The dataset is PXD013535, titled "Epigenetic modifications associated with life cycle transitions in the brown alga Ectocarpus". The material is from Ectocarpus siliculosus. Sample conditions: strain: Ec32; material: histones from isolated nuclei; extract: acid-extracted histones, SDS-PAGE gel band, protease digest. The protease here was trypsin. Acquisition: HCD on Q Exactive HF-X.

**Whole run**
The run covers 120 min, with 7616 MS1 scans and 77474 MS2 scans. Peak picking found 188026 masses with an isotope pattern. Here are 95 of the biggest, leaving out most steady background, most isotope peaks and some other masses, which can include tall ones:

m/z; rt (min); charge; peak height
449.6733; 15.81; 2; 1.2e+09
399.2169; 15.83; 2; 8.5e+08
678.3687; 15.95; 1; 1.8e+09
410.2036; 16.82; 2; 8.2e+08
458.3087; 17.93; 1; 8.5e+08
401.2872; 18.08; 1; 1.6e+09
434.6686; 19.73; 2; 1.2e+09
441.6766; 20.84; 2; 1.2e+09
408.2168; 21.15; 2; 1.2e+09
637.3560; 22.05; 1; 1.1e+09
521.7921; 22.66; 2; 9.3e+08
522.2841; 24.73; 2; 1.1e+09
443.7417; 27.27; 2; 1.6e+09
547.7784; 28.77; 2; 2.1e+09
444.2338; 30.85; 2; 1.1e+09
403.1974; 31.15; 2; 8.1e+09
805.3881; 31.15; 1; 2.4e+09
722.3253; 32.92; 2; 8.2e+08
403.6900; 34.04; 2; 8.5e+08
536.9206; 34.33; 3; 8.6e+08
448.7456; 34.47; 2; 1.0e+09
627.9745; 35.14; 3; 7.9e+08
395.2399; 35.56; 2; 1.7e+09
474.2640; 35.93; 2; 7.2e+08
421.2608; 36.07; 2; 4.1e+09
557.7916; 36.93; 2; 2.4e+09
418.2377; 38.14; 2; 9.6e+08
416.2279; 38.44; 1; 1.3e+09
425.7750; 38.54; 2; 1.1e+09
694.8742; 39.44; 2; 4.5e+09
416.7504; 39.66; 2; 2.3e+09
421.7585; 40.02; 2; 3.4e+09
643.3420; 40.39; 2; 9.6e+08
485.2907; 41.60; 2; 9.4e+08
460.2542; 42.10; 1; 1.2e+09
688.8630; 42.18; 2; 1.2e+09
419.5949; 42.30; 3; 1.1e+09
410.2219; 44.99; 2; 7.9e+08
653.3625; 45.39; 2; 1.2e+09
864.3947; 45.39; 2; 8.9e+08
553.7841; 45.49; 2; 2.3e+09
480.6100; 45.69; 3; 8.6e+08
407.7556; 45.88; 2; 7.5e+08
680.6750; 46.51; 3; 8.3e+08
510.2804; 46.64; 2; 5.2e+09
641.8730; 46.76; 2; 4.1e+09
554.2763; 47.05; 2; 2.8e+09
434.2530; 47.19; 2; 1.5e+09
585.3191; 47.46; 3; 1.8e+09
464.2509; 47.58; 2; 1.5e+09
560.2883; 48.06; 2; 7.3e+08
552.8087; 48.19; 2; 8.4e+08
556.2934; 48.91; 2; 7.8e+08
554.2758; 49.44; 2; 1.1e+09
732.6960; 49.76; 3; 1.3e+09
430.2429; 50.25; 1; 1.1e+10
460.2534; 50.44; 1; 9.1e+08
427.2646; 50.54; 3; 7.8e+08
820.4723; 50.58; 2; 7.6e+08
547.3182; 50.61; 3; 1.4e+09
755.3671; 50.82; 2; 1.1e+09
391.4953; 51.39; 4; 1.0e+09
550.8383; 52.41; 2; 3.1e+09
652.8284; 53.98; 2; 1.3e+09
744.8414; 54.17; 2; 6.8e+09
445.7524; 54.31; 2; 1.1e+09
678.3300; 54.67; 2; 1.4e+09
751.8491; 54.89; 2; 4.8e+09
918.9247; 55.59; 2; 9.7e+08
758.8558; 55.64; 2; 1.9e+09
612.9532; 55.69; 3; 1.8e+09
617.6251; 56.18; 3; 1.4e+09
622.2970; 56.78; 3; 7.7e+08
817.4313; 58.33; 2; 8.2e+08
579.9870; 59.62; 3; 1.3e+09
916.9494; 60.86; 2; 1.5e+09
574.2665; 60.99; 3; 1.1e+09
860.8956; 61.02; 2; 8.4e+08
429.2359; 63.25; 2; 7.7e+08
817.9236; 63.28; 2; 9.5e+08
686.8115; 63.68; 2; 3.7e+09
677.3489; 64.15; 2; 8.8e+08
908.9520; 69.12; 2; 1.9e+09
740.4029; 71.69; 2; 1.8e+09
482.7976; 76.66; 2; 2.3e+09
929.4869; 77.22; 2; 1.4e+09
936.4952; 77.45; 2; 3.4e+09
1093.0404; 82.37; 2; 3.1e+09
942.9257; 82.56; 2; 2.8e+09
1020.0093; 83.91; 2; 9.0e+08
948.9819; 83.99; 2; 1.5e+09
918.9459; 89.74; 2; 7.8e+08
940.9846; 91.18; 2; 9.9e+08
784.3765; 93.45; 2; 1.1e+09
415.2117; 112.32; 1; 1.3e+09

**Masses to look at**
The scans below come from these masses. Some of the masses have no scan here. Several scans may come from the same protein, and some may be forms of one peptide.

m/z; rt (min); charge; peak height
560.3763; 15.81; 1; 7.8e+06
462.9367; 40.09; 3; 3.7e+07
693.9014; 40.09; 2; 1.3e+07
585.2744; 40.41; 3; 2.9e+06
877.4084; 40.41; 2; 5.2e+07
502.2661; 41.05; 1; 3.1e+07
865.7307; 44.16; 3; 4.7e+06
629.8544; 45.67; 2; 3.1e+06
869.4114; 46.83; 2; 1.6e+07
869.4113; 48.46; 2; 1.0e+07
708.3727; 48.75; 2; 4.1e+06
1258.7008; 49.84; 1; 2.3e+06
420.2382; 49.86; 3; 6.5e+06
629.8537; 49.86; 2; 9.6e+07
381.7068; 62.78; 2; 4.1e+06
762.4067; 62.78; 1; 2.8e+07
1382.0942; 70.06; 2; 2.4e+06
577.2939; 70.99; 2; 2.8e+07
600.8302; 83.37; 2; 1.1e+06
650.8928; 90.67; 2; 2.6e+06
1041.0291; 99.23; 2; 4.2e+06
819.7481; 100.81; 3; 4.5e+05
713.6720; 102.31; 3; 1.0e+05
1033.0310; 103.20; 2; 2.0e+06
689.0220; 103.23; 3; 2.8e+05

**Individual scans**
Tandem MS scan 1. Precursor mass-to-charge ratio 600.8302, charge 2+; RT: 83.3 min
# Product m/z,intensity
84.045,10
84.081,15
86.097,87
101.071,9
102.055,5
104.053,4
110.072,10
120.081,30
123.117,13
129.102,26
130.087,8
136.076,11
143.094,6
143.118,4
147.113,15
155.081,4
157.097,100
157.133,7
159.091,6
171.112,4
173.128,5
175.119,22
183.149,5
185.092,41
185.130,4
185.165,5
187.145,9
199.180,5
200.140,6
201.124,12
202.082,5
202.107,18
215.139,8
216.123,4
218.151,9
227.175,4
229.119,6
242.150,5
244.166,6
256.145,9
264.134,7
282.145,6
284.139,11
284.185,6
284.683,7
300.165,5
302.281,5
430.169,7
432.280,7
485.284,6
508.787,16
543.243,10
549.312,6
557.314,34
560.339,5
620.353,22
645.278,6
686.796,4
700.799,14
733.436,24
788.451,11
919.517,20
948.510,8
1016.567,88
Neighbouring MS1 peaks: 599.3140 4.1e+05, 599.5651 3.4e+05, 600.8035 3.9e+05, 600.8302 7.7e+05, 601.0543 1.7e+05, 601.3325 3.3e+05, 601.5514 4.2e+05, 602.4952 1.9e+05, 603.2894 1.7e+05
Proposed peptide: SPPWLANFLR (99%)
From: Uncharacterized protein (Esi_0184_0036, D7FP22)
Peak annotations:
86.097  immonium L/I
120.081  immonium F
157.097  a2
157.133  int(LA-CO)
159.091  immonium W
175.119  y1
185.092  b2
185.130  int(LA)
256.145  int(PW-CO)
264.134  b3-H2O
282.145  b3
284.139  int(PW)
508.787  y8 2+
549.312  y4
557.314  y9 2+
620.353  y5
733.436  y6
919.517  y7
1016.567  y8

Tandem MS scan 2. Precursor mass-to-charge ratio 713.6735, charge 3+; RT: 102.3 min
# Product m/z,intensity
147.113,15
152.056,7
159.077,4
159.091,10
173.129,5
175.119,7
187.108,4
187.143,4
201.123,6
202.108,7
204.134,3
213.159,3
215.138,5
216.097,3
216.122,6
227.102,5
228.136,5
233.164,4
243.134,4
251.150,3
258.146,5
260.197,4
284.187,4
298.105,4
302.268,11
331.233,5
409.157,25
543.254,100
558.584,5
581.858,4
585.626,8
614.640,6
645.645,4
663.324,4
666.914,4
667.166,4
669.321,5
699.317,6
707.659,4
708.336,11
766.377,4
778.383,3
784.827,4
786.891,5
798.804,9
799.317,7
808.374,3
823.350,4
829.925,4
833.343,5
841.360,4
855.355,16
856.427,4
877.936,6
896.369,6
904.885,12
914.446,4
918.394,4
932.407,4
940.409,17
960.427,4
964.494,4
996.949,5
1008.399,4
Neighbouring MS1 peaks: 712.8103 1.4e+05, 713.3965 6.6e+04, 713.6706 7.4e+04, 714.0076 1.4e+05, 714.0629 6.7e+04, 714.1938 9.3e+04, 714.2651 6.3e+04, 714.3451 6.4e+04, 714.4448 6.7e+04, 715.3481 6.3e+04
Proposed peptide: not identified

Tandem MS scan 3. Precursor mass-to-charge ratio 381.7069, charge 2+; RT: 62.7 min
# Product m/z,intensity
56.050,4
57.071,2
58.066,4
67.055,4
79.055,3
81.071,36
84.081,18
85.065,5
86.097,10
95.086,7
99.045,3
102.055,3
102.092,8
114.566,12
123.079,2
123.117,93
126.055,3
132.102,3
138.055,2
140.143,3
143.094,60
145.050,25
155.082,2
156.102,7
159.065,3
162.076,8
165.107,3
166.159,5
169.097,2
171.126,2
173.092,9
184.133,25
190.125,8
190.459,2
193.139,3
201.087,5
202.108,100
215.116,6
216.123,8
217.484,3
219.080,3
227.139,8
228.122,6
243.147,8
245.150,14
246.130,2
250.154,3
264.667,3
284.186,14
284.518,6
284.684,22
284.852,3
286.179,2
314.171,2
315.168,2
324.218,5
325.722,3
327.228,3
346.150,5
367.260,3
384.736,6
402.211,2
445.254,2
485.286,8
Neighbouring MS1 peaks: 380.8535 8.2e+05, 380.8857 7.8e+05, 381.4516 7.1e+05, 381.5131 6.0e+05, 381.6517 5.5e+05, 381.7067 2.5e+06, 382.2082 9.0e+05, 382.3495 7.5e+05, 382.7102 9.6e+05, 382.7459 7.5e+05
Proposed peptide: AEIVAM(+15.99)L (90%)
From: Mitochondrial Processing Peptidase alpha subunit (MPP, D8LCU2)
Peak annotations:
86.097  immonium L/I
102.055  immonium E
132.102  y1
173.092  a2
201.087  b2
286.179  a3
314.171  b3

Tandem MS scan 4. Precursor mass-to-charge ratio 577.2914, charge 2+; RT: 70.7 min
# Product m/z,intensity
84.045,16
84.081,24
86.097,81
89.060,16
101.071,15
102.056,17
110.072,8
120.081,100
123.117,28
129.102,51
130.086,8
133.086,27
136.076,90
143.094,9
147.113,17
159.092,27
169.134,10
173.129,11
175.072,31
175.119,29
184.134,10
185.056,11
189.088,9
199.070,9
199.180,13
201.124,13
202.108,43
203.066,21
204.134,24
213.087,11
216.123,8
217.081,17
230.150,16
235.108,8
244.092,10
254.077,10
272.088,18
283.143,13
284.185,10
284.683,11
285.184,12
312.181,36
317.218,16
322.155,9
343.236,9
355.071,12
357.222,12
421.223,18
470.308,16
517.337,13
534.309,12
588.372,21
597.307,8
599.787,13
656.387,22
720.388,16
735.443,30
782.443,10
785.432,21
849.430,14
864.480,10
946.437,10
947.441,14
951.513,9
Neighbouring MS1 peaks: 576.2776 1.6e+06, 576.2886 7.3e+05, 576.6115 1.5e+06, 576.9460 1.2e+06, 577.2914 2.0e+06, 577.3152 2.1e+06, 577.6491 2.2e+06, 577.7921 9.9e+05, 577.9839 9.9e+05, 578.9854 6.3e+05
Proposed peptide: DSSEFASLLGK (99%)
From: TMEM205-like domain-containing protein (Esi_0062_0045, D8LR36)
Peak annotations:
84.045  immonium E-H2O
84.081  immonium K-NH3
86.097  immonium L/I
102.056  immonium E
120.081  immonium F
129.102  y1-H2O
130.086  y1-NH3
147.113  y1
175.072  a2
185.056  b2-H2O
203.066  b2
204.134  y2
272.088  b3-H2O
317.218  y3
517.337  y5
588.372  y6
735.443  y7
864.480  y8
951.513  y9
Probable co-eluting peptide: TKLPVDQVEWLVM(+15.99)R [z=3] - y1 175.119, b2 230.150, y2 322.155, b3 343.236, y3 421.223, y4 534.309, y5 720.388, b7 782.443, y6 849.430

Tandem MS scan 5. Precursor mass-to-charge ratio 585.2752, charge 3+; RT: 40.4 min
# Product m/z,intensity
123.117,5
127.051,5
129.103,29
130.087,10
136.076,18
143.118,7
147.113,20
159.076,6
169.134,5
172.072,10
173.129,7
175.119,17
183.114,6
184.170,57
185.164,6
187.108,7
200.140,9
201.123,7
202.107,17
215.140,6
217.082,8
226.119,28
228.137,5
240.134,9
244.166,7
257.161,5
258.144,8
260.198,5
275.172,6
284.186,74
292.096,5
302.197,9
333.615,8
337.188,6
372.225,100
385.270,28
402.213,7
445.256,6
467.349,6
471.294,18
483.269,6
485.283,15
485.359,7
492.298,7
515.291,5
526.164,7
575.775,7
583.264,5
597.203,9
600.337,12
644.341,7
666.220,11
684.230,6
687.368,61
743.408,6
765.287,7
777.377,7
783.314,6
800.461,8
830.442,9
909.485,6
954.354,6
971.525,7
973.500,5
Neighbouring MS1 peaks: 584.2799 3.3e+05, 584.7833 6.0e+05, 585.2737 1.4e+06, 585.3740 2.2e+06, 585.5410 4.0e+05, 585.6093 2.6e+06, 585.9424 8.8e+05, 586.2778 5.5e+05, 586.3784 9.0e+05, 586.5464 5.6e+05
Proposed peptide: SGM(+15.99)SM(+15.99)ASVGNISEVPQK (99%)
From: Mitochondrial Processing Peptidase alpha subunit (MPP, D8LCU2)
Peak annotations:
127.051  b2-H2O
129.103  y1-H2O
130.087  y1-NH3
147.113  y1
257.161  y2-H2O
258.144  y2-NH3
275.172  y2
292.096  b3
372.225  y3
471.294  y4
526.164  b5
597.203  b6
600.337  y5
666.220  b7-H2O
684.230  b7
687.368  y6
765.287  b8-H2O
800.461  y7
971.525  y9

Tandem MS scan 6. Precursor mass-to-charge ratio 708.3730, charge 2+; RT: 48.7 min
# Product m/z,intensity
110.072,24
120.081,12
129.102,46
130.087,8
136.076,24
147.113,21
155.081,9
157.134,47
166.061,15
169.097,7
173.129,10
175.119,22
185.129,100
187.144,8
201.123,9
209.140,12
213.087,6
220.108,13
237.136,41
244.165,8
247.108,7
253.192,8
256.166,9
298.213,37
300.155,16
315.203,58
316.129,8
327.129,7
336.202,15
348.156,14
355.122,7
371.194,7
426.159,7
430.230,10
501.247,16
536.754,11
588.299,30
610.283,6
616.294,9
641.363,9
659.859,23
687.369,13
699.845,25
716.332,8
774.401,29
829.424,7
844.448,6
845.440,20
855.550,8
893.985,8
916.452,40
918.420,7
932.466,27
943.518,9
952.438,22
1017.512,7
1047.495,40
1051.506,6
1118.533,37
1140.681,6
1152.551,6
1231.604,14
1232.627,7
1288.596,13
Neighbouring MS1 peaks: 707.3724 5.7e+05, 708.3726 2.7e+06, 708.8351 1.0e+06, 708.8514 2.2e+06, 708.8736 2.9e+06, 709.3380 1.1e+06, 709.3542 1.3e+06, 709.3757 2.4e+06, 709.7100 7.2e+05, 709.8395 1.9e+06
Proposed peptide: LALADSASVGTDPAK (99%)
From: Mitochondrial Processing Peptidase alpha subunit (MPP, D8LCU2)
Peak annotations:
129.102  y1-H2O
130.087  y1-NH3
147.113  y1
157.134  a2
169.097  int(PA)
185.129  b2
201.123  y2-NH3
213.087  int(DP)
256.166  int(ALA)
298.213  b3
300.155  int(LAD)
315.203  y3
371.194  int(ALAD)
430.230  y4
588.299  y6
687.369  y7
774.401  y8
845.440  y9
932.466  y10
1047.495  y11
1118.533  y12

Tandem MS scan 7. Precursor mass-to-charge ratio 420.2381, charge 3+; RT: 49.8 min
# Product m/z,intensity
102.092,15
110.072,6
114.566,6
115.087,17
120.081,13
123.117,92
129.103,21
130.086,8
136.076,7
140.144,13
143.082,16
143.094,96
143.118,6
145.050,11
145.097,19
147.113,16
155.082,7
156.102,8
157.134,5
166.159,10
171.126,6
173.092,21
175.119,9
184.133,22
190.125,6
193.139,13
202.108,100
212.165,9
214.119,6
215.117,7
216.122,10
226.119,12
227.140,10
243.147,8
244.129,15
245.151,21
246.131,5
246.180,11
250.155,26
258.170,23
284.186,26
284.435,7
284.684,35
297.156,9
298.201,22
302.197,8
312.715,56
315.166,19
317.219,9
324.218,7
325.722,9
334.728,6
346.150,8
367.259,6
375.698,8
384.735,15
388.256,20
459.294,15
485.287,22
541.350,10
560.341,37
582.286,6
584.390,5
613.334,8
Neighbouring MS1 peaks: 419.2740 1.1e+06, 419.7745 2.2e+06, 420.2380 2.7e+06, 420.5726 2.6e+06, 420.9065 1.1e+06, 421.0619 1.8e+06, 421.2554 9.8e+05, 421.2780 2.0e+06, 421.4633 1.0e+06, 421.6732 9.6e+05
Proposed peptide: AATALDGVTAAAVK (99%)
From: Mitochondrial Processing Peptidase alpha subunit (MPP, D8LCU2)
Peak annotations:
115.087  a2
129.103  y1-H2O
130.086  y1-NH3
143.082  b2
147.113  y1
226.119  b3-H2O
244.129  b3
246.180  y2
297.156  b4-H2O
315.166  b4
317.219  y3
388.256  y4
459.294  y5
560.341  y6
582.286  b7-H2O

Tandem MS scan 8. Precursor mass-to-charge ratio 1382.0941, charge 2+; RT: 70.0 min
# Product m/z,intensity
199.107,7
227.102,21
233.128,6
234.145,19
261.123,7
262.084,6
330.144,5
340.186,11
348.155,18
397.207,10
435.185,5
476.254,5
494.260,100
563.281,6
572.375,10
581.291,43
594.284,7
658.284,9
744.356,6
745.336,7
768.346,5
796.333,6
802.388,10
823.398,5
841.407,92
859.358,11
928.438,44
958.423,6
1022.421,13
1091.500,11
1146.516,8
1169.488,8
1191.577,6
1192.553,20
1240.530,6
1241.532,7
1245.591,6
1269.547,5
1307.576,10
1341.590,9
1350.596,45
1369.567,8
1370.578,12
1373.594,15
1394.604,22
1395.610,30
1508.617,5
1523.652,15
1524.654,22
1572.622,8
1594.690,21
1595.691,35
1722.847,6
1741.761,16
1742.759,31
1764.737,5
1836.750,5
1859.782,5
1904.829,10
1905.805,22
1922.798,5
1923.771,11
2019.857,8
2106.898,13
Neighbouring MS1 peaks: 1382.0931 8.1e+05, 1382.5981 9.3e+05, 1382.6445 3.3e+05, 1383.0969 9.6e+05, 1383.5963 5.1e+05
Proposed peptide: no peptide assigned

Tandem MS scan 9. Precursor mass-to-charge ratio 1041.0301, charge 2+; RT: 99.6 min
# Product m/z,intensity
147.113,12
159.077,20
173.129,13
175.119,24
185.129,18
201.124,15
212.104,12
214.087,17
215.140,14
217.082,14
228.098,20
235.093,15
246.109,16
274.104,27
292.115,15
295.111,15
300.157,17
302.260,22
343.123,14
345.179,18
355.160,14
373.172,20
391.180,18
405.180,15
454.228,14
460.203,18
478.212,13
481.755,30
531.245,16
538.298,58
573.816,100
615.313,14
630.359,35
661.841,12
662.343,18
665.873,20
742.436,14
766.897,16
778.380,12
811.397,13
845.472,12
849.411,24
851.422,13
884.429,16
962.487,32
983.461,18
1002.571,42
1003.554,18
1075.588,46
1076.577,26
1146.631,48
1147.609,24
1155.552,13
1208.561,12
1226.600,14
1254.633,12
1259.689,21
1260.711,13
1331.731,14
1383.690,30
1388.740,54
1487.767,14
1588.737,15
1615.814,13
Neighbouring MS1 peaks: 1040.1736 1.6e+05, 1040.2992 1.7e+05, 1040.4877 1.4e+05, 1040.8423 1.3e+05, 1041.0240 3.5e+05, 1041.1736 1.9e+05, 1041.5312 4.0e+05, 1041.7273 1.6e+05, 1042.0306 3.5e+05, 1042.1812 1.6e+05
Proposed peptide: M(+15.99)EKPLYALLALADSASVGTD (99%)
From: Mitochondrial Processing Peptidase alpha subunit (MPP, D8LCU2)
Peak annotations:
217.082  y2-H2O
228.098  int(SAS-H2O)
235.093  y2
246.109  int(SAS)
274.104  y3-H2O
292.115  y3
300.157  int(LAD)
373.172  y4-H2O
391.180  y4
405.180  b3
460.203  y5-H2O
478.212  y5
531.245  y6-H2O
573.816  b10 2+
615.313  b5
630.359  b11 2+
665.873  b12 2+
766.897  b14 2+
778.380  b6
849.411  b7
962.487  b8
1075.588  b9
1146.631  b10
1259.689  b11

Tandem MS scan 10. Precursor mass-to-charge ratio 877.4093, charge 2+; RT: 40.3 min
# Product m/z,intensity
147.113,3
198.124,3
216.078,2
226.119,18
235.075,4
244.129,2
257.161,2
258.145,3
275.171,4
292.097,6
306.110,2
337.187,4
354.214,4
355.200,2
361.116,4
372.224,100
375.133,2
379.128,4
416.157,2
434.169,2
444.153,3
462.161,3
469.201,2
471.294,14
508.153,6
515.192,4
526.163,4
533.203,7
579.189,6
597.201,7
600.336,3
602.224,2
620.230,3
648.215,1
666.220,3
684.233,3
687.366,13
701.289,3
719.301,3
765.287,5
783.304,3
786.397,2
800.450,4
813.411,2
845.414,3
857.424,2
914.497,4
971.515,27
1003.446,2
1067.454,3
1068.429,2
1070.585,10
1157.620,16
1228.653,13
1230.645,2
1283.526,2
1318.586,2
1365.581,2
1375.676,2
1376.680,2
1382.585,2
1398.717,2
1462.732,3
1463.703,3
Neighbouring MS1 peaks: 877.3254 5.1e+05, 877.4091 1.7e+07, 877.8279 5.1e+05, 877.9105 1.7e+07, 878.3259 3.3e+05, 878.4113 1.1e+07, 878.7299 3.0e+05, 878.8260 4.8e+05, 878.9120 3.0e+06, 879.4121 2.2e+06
Same neutral mass as scan 5, in a different charge state and at about the same time. Recurring here: scan 5's y1, y2, y3, y4, y5, y6, y7 and y9.
Proposed peptide: SGM(+15.99)SM(+15.99)ASVGNISEVPQK (99%)
From: Mitochondrial Processing Peptidase alpha subunit (MPP, D8LCU2)
Peak annotations:
147.113  y1
198.124  int(PQ-CO)
226.119  int(PQ)
235.075  int(M(+15.99)S)
244.129  int(SVG)
257.161  y2-H2O
258.145  y2-NH3
275.171  y2
292.097  b3
306.110  int(SM(+15.99)A)
354.214  y3-H2O
355.200  y3-NH3
361.116  b4-H2O
372.224  y3
379.128  b4
471.294  y4
508.153  b5-H2O
526.163  b5
533.203  b6-CH4SO
579.189  b6-H2O
597.201  b6
600.336  y5
620.230  b7-CH4SO
666.220  b7-H2O
684.233  b7
687.366  y6
719.301  b8-CH4SO
765.287  b8-H2O
783.304  b8
800.450  y7
845.414  prec-CH4SO 2+
914.497  y8
971.515  y9
1003.446  b11-CH4SO
1067.454  b11
1070.585  y10
1157.620  y11
1228.653  y12
1283.526  b13
1365.581  b14-NH3
1375.676  y13
1376.680  y13 iso1
1382.585  b14
1398.717  y14-CH4SO
1462.732  y14

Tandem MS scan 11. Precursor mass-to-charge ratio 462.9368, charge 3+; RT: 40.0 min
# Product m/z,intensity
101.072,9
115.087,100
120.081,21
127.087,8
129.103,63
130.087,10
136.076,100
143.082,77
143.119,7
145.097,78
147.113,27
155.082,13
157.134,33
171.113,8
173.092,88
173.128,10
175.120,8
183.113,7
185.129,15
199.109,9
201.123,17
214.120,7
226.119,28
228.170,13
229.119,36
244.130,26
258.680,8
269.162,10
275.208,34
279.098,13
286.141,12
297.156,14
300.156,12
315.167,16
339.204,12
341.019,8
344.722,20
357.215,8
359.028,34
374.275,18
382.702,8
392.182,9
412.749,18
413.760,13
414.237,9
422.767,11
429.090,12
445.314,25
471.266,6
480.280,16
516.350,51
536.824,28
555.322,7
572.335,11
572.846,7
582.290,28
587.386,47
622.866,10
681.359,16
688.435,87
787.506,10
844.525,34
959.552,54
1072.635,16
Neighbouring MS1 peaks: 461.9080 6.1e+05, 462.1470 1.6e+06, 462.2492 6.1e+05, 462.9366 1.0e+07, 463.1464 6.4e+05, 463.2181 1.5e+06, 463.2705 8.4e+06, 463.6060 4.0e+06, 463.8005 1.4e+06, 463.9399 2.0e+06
Against scan 7, this peptide measures about 128.10 Da heavier. Shared peaks include scan 7's b2, b3, b4 and y1. Moved by the same mass: that scan's y2 to 374.275 (y3 here), y3 to 445.314 (y4 here), y4 to 516.350 (y5 here), y5 to 587.386 (y6 here), y6 to 688.435 (y7 here).
Proposed peptide: AATALDGVTAAAVKK (99%)
From: Mitochondrial Processing Peptidase alpha subunit (MPP, D8LCU2)
Peak annotations:
115.087  a2
129.103  y1-H2O
130.087  y1-NH3
143.082  b2
143.119  int(AV-CO)
145.097  int(AT-CO)
147.113  y1
155.082  int(AT-H2O)
157.134  int(AL-CO)
171.113  int(AV)
173.092  int(AT)
173.128  int(VT-CO)
183.113  int(VT-H2O)
185.129  int(AL)
201.123  int(VT)
214.120  int(AAA)
226.119  b3-H2O
228.170  int(VK)
229.119  int(LD)
244.130  b3
258.680  y5 2+
275.208  y2
286.141  int(LDG)
297.156  b4-H2O
300.156  int(ALD)
315.167  b4
344.722  y7 2+
357.215  int(ATAL)
374.275  y3
413.760  y9-H2O 2+
422.767  y9 2+
445.314  y4
480.280  y10 2+
516.350  y5
536.824  y11 2+
582.290  b7-H2O
587.386  y6
622.866  y13 2+
681.359  b8-H2O
688.435  y7
787.506  y8
844.525  y9
959.552  y10
1072.635  y11

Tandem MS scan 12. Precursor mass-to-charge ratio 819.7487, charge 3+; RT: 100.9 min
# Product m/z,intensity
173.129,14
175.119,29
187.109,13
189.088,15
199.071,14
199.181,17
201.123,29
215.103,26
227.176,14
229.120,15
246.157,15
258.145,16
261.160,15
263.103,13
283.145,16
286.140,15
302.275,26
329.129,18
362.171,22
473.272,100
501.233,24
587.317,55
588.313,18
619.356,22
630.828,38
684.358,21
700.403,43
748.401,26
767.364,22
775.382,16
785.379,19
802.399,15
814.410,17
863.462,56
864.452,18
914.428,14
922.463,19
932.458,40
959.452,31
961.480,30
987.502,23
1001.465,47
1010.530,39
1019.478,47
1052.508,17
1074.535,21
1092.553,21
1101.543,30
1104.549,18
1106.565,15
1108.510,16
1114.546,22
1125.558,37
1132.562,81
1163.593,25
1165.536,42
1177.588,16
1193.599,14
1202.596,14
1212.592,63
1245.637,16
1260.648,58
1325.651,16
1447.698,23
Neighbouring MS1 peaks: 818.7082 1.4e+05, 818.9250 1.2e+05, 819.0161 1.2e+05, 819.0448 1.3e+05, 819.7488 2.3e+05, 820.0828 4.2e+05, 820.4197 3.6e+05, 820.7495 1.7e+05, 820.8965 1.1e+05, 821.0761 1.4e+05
Proposed peptide: EAADRELFSLLSDFYLNPTQK (99%)
From: Light-independent protochlorophyllide reductase iron-sulfur ATP-binding protein (chlL, D1J7A6)
Peak annotations:
173.129  int(SL-CO)
199.181  int(LL-CO)
201.123  int(SL)
227.176  int(LL)
258.145  y2-NH3
261.160  int(LF)
263.103  int(DF)
473.272  y4
501.233  b9-H2O 2+
587.317  y5
700.403  y6
767.364  b7-H2O
785.379  b7
863.462  y7
914.428  b8-H2O
932.458  b8
1001.465  b9-H2O
1010.530  y8
1019.478  b9
1114.546  b10-H2O
1125.558  y9
1132.562  b10
1212.592  y10
1245.637  b11
1447.698  b13

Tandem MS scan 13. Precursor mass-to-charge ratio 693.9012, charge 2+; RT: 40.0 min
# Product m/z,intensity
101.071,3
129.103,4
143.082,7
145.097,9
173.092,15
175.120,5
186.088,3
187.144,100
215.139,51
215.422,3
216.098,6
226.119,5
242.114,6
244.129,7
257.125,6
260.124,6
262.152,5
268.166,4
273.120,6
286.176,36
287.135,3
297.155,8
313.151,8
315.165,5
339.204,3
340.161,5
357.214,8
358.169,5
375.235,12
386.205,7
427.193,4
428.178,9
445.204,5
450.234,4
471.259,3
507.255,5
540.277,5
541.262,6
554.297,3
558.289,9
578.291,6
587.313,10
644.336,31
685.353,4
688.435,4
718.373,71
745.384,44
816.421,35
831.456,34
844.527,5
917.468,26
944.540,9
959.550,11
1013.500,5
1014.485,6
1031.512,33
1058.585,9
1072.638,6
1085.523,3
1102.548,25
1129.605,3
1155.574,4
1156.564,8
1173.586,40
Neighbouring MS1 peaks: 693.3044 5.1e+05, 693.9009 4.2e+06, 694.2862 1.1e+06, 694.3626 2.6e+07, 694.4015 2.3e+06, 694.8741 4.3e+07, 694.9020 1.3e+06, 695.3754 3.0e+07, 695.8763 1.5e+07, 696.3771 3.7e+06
The same neutral mass as scan 11, at another charge and at about the same time. The peaks in common include that scan's b2, b3, b4, y7, y9, y10 and y11.
Proposed peptide: AATALDGVTAAAVKK (90%)
From: Mitochondrial Processing Peptidase alpha subunit (MPP, D8LCU2)
Peak annotations:
129.103  y1-H2O
143.082  b2
226.119  b3-H2O
244.129  b3
297.155  b4-H2O
315.165  b4
688.435  y7
844.527  y9
959.550  y10
1072.638  y11
Probable co-eluting peptide: TASANIIPSSTGAAK [z=2] - b2 173.092, b3 260.124, b5 445.204, b6 558.289, y8 718.373, y9 831.456, y10 944.540, y11 1058.585

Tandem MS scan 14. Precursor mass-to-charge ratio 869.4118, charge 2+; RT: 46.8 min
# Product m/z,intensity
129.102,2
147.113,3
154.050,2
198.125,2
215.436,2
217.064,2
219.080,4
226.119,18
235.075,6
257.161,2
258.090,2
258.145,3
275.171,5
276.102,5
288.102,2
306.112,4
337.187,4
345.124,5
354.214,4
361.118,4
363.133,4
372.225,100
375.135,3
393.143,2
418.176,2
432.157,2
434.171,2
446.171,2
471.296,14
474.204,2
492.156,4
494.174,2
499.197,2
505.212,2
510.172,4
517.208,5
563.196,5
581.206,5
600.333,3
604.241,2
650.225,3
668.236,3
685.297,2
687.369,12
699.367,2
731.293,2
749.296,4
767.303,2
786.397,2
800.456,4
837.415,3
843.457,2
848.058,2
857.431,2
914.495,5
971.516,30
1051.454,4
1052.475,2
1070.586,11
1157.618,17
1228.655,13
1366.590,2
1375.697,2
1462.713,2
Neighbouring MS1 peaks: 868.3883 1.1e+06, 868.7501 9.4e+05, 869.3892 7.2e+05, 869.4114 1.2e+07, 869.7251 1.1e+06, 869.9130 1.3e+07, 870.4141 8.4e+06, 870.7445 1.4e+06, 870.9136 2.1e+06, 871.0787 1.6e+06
Against scan 5, this peptide measures about 15.99 Da lighter. The peaks in common include scan 5's y1, y2, y3, y4, y5, y6, y7 and y9. Shifted by that mass: scan 5's b3 to 276.102, b5 to 510.172, b6 to 581.206, b7 to 668.236.
Proposed peptide: SGMSM(+15.99)ASVGNISEVPQK (99%)
From: Mitochondrial Processing Peptidase alpha subunit (MPP, D8LCU2)
Peak annotations:
129.102  y1-H2O
147.113  y1
198.125  int(PQ-CO)
217.064  int(SM(+15.99)-H2O)
219.080  int(MS)
226.119  int(PQ)
235.075  int(SM(+15.99))
257.161  y2-H2O
258.090  b3-H2O
258.145  y2-NH3
275.171  y2
276.102  b3
288.102  int(SM(+15.99)A-H2O)
306.112  int(SM(+15.99)A)
345.124  b4-H2O
354.214  y3-H2O
363.133  b4
372.225  y3
393.143  int(SM(+15.99)AS)
446.171  b5-CH4SO
471.296  y4
492.156  b5-H2O
510.172  b5
517.208  b6-CH4SO
563.196  b6-H2O
581.206  b6
600.333  y5
604.241  b7-CH4SO
650.225  b7-H2O
668.236  b7
687.369  y6
749.296  b8-H2O
767.303  b8
800.456  y7
837.415  prec-CH4SO 2+
914.495  y8
971.516  y9
1051.454  b11
1070.586  y10
1157.618  y11
1228.655  y12
1366.590  b14
1375.697  y13
1462.713  y14

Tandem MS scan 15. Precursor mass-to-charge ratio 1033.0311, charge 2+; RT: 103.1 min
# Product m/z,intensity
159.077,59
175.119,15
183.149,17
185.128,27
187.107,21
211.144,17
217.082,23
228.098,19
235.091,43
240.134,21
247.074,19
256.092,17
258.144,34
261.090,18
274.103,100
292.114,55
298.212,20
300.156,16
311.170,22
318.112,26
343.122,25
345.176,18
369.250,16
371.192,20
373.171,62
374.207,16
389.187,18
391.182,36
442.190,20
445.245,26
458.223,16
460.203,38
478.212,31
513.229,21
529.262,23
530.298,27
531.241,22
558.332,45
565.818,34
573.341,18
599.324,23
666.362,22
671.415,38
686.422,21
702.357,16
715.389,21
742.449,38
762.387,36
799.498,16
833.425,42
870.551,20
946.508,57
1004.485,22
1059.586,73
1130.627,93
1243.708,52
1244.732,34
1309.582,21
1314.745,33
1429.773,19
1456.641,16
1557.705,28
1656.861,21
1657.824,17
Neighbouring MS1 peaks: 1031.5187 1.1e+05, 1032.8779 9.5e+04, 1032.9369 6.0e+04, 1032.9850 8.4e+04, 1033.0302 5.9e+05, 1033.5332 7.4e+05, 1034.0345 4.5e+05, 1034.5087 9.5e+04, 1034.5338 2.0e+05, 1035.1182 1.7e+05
Relative to scan 9, this peptide measures about 16.00 Da lighter. Recurring here: that scan's y2, y3, y4 and y5. Shifted by that mass: that scan's b3 to 389.187, b5 to 599.324, b6 to 762.387, b7 to 833.425, b8 to 946.508.
Proposed peptide: MEKPLYALLALADSASVGTD (99%)
From: Mitochondrial Processing Peptidase alpha subunit (MPP, D8LCU2)
Peak annotations:
159.077  int(SA)
183.149  int(PL-CO)
185.128  int(AL)
187.107  int(SV)
211.144  int(PL)
217.082  y2-H2O
235.091  y2
240.134  int(EK-H2O)
258.144  int(EK)
261.090  b2
274.103  y3-H2O
292.114  y3
298.212  int(ALL)
300.156  int(LAD)
345.176  int(SASV)
369.250  int(ALLA)
371.192  int(ALAD)
373.171  y4-H2O
374.207  int(PLY)
389.187  b3
391.182  y4
445.245  int(PLYA)
460.203  y5-H2O
478.212  y5
531.241  y6-H2O
558.332  int(PLYAL)
565.818  b10 2+
599.324  b5
671.415  int(PLYALL)
715.389  b13 2+
762.387  b6
833.425  b7
946.508  b8
1059.586  b9
1130.627  b10
1243.708  b11
1314.745  b12
1429.773  b13
1656.861  b16-H2O

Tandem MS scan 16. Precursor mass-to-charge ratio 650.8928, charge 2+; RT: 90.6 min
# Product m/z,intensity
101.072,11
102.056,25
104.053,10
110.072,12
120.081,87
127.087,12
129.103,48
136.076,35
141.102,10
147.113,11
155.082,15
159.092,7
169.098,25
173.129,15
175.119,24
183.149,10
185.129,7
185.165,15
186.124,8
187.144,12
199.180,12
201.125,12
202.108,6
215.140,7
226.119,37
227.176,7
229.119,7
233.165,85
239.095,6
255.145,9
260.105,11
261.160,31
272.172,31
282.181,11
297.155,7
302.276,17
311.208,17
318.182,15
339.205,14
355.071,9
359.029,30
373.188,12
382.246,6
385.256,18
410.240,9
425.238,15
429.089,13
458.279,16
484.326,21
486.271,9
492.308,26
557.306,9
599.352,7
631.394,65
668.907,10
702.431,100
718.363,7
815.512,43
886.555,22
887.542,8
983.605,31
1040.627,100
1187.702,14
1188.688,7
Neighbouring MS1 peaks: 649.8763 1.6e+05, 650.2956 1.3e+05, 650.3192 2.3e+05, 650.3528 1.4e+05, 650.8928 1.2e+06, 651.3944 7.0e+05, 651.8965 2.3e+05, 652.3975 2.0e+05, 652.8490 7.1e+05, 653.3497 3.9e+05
Proposed peptide: IFGPALAFVIPR (99%)
From: Uncharacterized protein (Esi_0184_0036, D7FP22)
Peak annotations:
120.081  immonium F
127.087  int(GP-CO)
141.102  int(PA-CO)
155.082  int(GP)
169.098  int(PA)
175.119  y1
185.129  int(AL)
226.119  int(GPA)
233.165  a2
255.145  y2-NH3
261.160  b2
272.172  y2
282.181  int(PAL)
318.182  b3
339.205  int(GPAL)
373.188  int(FGPA)
385.256  y3
458.279  a5
484.326  y4
486.271  b5
492.308  y9 2+
599.352  b6
631.394  y5
702.431  y6
815.512  y7
886.555  y8
983.605  y9
1040.627  y10
1187.702  y11

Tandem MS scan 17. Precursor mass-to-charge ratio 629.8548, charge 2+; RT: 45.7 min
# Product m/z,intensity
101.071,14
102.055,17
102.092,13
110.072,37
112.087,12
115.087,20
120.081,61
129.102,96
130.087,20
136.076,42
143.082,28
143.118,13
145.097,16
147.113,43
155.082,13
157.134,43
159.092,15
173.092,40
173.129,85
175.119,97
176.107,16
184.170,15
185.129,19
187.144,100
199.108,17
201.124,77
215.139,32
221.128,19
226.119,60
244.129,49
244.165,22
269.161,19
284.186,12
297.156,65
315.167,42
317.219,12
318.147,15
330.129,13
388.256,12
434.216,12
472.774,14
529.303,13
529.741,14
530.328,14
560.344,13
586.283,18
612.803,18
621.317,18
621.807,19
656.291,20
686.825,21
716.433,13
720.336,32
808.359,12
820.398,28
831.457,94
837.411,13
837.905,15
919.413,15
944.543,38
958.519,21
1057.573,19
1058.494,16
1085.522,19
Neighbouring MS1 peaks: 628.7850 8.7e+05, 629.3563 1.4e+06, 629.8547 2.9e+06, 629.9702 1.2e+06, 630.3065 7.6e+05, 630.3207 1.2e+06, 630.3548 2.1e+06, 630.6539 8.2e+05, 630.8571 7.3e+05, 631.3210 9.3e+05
Same neutral mass as scan 7, in a different charge state, but 4 min earlier. Shared peaks include that scan's b2, b3, b4, y1, y3, y4 and y6.
Proposed peptide: AATALDGVTAAAVK (99%)
From: Mitochondrial Processing Peptidase alpha subunit (MPP, D8LCU2)
Peak annotations:
115.087  a2
129.102  y1-H2O
130.087  y1-NH3
143.082  b2
147.113  y1
226.119  b3-H2O
244.129  b3
297.156  b4-H2O
315.167  b4
317.219  y3
388.256  y4
472.774  y10 2+
560.344  y6
716.433  y8
831.457  y9
944.543  y10

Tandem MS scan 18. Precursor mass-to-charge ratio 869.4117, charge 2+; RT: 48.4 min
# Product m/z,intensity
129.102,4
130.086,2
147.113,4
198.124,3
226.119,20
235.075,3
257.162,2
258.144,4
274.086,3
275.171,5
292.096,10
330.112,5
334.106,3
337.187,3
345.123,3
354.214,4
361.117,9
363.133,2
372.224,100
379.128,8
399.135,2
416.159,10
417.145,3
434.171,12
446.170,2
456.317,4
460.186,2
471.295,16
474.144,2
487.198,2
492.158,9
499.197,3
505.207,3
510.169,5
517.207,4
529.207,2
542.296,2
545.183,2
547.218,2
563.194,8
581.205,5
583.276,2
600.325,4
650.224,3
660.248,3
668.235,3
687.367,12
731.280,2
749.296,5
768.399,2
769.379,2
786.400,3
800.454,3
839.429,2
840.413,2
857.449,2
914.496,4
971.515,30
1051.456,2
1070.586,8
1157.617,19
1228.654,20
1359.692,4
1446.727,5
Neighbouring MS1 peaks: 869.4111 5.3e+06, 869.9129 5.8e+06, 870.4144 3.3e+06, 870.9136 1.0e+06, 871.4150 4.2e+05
Same precursor as scan 14, but 2 min later. A modification may sit on another residue here, which would move the fragments between the two sites. Shared peaks include that scan's y4, y6, y7, y8, y9, y10, y11 and y12.
Proposed peptide: SGM(+15.99)SMASVGNISEVPQK (99%)
From: Mitochondrial Processing Peptidase alpha subunit (MPP, D8LCU2)
Peak annotations:
129.102  y1-H2O
130.086  y1-NH3
147.113  y1
198.124  int(PQ-CO)
226.119  int(PQ)
235.075  int(M(+15.99)S)
257.162  y2-H2O
258.144  y2-NH3
274.086  b3-H2O
275.171  y2
292.096  b3
354.214  y3-H2O
361.117  b4-H2O
372.224  y3
379.128  b4
446.170  b5-CH4SO
471.295  y4
492.158  b5-H2O
510.169  b5
517.207  b6-CH4SO
563.194  b6-H2O
581.205  b6
650.224  b7-H2O
668.235  b7
687.367  y6
749.296  b8-H2O
800.454  y7
914.496  y8
971.515  y9
1051.456  b11
1070.586  y10
1157.617  y11
1228.654  y12
1359.692  y13
1446.727  y14

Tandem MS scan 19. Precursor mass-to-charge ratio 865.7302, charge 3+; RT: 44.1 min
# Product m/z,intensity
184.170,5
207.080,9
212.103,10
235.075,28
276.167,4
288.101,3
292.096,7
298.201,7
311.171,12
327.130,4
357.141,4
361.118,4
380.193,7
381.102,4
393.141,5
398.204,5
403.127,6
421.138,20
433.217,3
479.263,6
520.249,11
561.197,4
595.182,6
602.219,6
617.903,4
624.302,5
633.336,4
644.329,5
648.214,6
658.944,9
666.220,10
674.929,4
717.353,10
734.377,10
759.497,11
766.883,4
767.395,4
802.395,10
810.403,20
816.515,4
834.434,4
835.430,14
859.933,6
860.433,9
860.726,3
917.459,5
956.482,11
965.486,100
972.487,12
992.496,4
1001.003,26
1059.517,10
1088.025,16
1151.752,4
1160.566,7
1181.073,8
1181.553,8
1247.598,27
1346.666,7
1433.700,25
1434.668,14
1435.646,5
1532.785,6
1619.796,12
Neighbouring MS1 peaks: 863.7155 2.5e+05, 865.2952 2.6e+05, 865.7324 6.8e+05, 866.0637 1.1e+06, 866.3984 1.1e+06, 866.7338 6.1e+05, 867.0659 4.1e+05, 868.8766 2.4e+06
Proposed peptide: unassigned

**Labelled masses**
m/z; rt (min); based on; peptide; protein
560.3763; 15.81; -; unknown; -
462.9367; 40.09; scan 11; AATALDGVTAAAVKK; MPP
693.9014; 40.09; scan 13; AATALDGVTAAAVKK; MPP
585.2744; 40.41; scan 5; SGM(+15.99)SM(+15.99)ASVGNISEVPQK; MPP
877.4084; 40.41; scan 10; SGM(+15.99)SM(+15.99)ASVGNISEVPQK; MPP
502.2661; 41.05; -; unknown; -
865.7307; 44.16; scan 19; unknown; -
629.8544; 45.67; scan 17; AATALDGVTAAAVK; MPP
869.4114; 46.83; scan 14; SGMSM(+15.99)ASVGNISEVPQK; MPP
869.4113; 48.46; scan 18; SGM(+15.99)SMASVGNISEVPQK; MPP
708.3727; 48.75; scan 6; LALADSASVGTDPAK; MPP
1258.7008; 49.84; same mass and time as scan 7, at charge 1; AATALDGVTAAAVK; MPP
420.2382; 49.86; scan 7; AATALDGVTAAAVK; MPP
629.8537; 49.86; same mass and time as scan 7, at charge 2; AATALDGVTAAAVK; MPP
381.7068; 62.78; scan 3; AEIVAM(+15.99)L; MPP
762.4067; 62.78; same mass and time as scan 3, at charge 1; AEIVAM(+15.99)L; MPP
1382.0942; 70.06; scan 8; unknown; -
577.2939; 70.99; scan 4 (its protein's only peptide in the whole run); DSSEFASLLGK; TMEM205-like domain-containing protein (D8LR36) (rests on one peptide)
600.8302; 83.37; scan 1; SPPWLANFLR; Uncharacterized protein (D7FP22)
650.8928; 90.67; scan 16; IFGPALAFVIPR; Uncharacterized protein (D7FP22)
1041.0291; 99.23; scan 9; M(+15.99)EKPLYALLALADSASVGTD; MPP
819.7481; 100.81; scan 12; EAADRELFSLLSDFYLNPTQK; chlL
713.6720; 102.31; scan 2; unknown; -
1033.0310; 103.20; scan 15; MEKPLYALLALADSASVGTD; MPP
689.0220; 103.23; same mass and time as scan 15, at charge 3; MEKPLYALLALADSASVGTD; MPP

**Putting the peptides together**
- Scans 1 and 16: 2 peptides of Uncharacterized protein (Esi_0184_0036, D7FP22). These scans cover residues 77-86 and 260-271 of its 391 residues.
- Scans 3, 5, 6, 7, 9, 10, 11, 13, 14, 15, 17 and 18: 6 peptides of Mitochondrial Processing Peptidase alpha subunit (MPP, D8LCU2). These scans cover residues 383-420 and 428-451 of its 451 residues.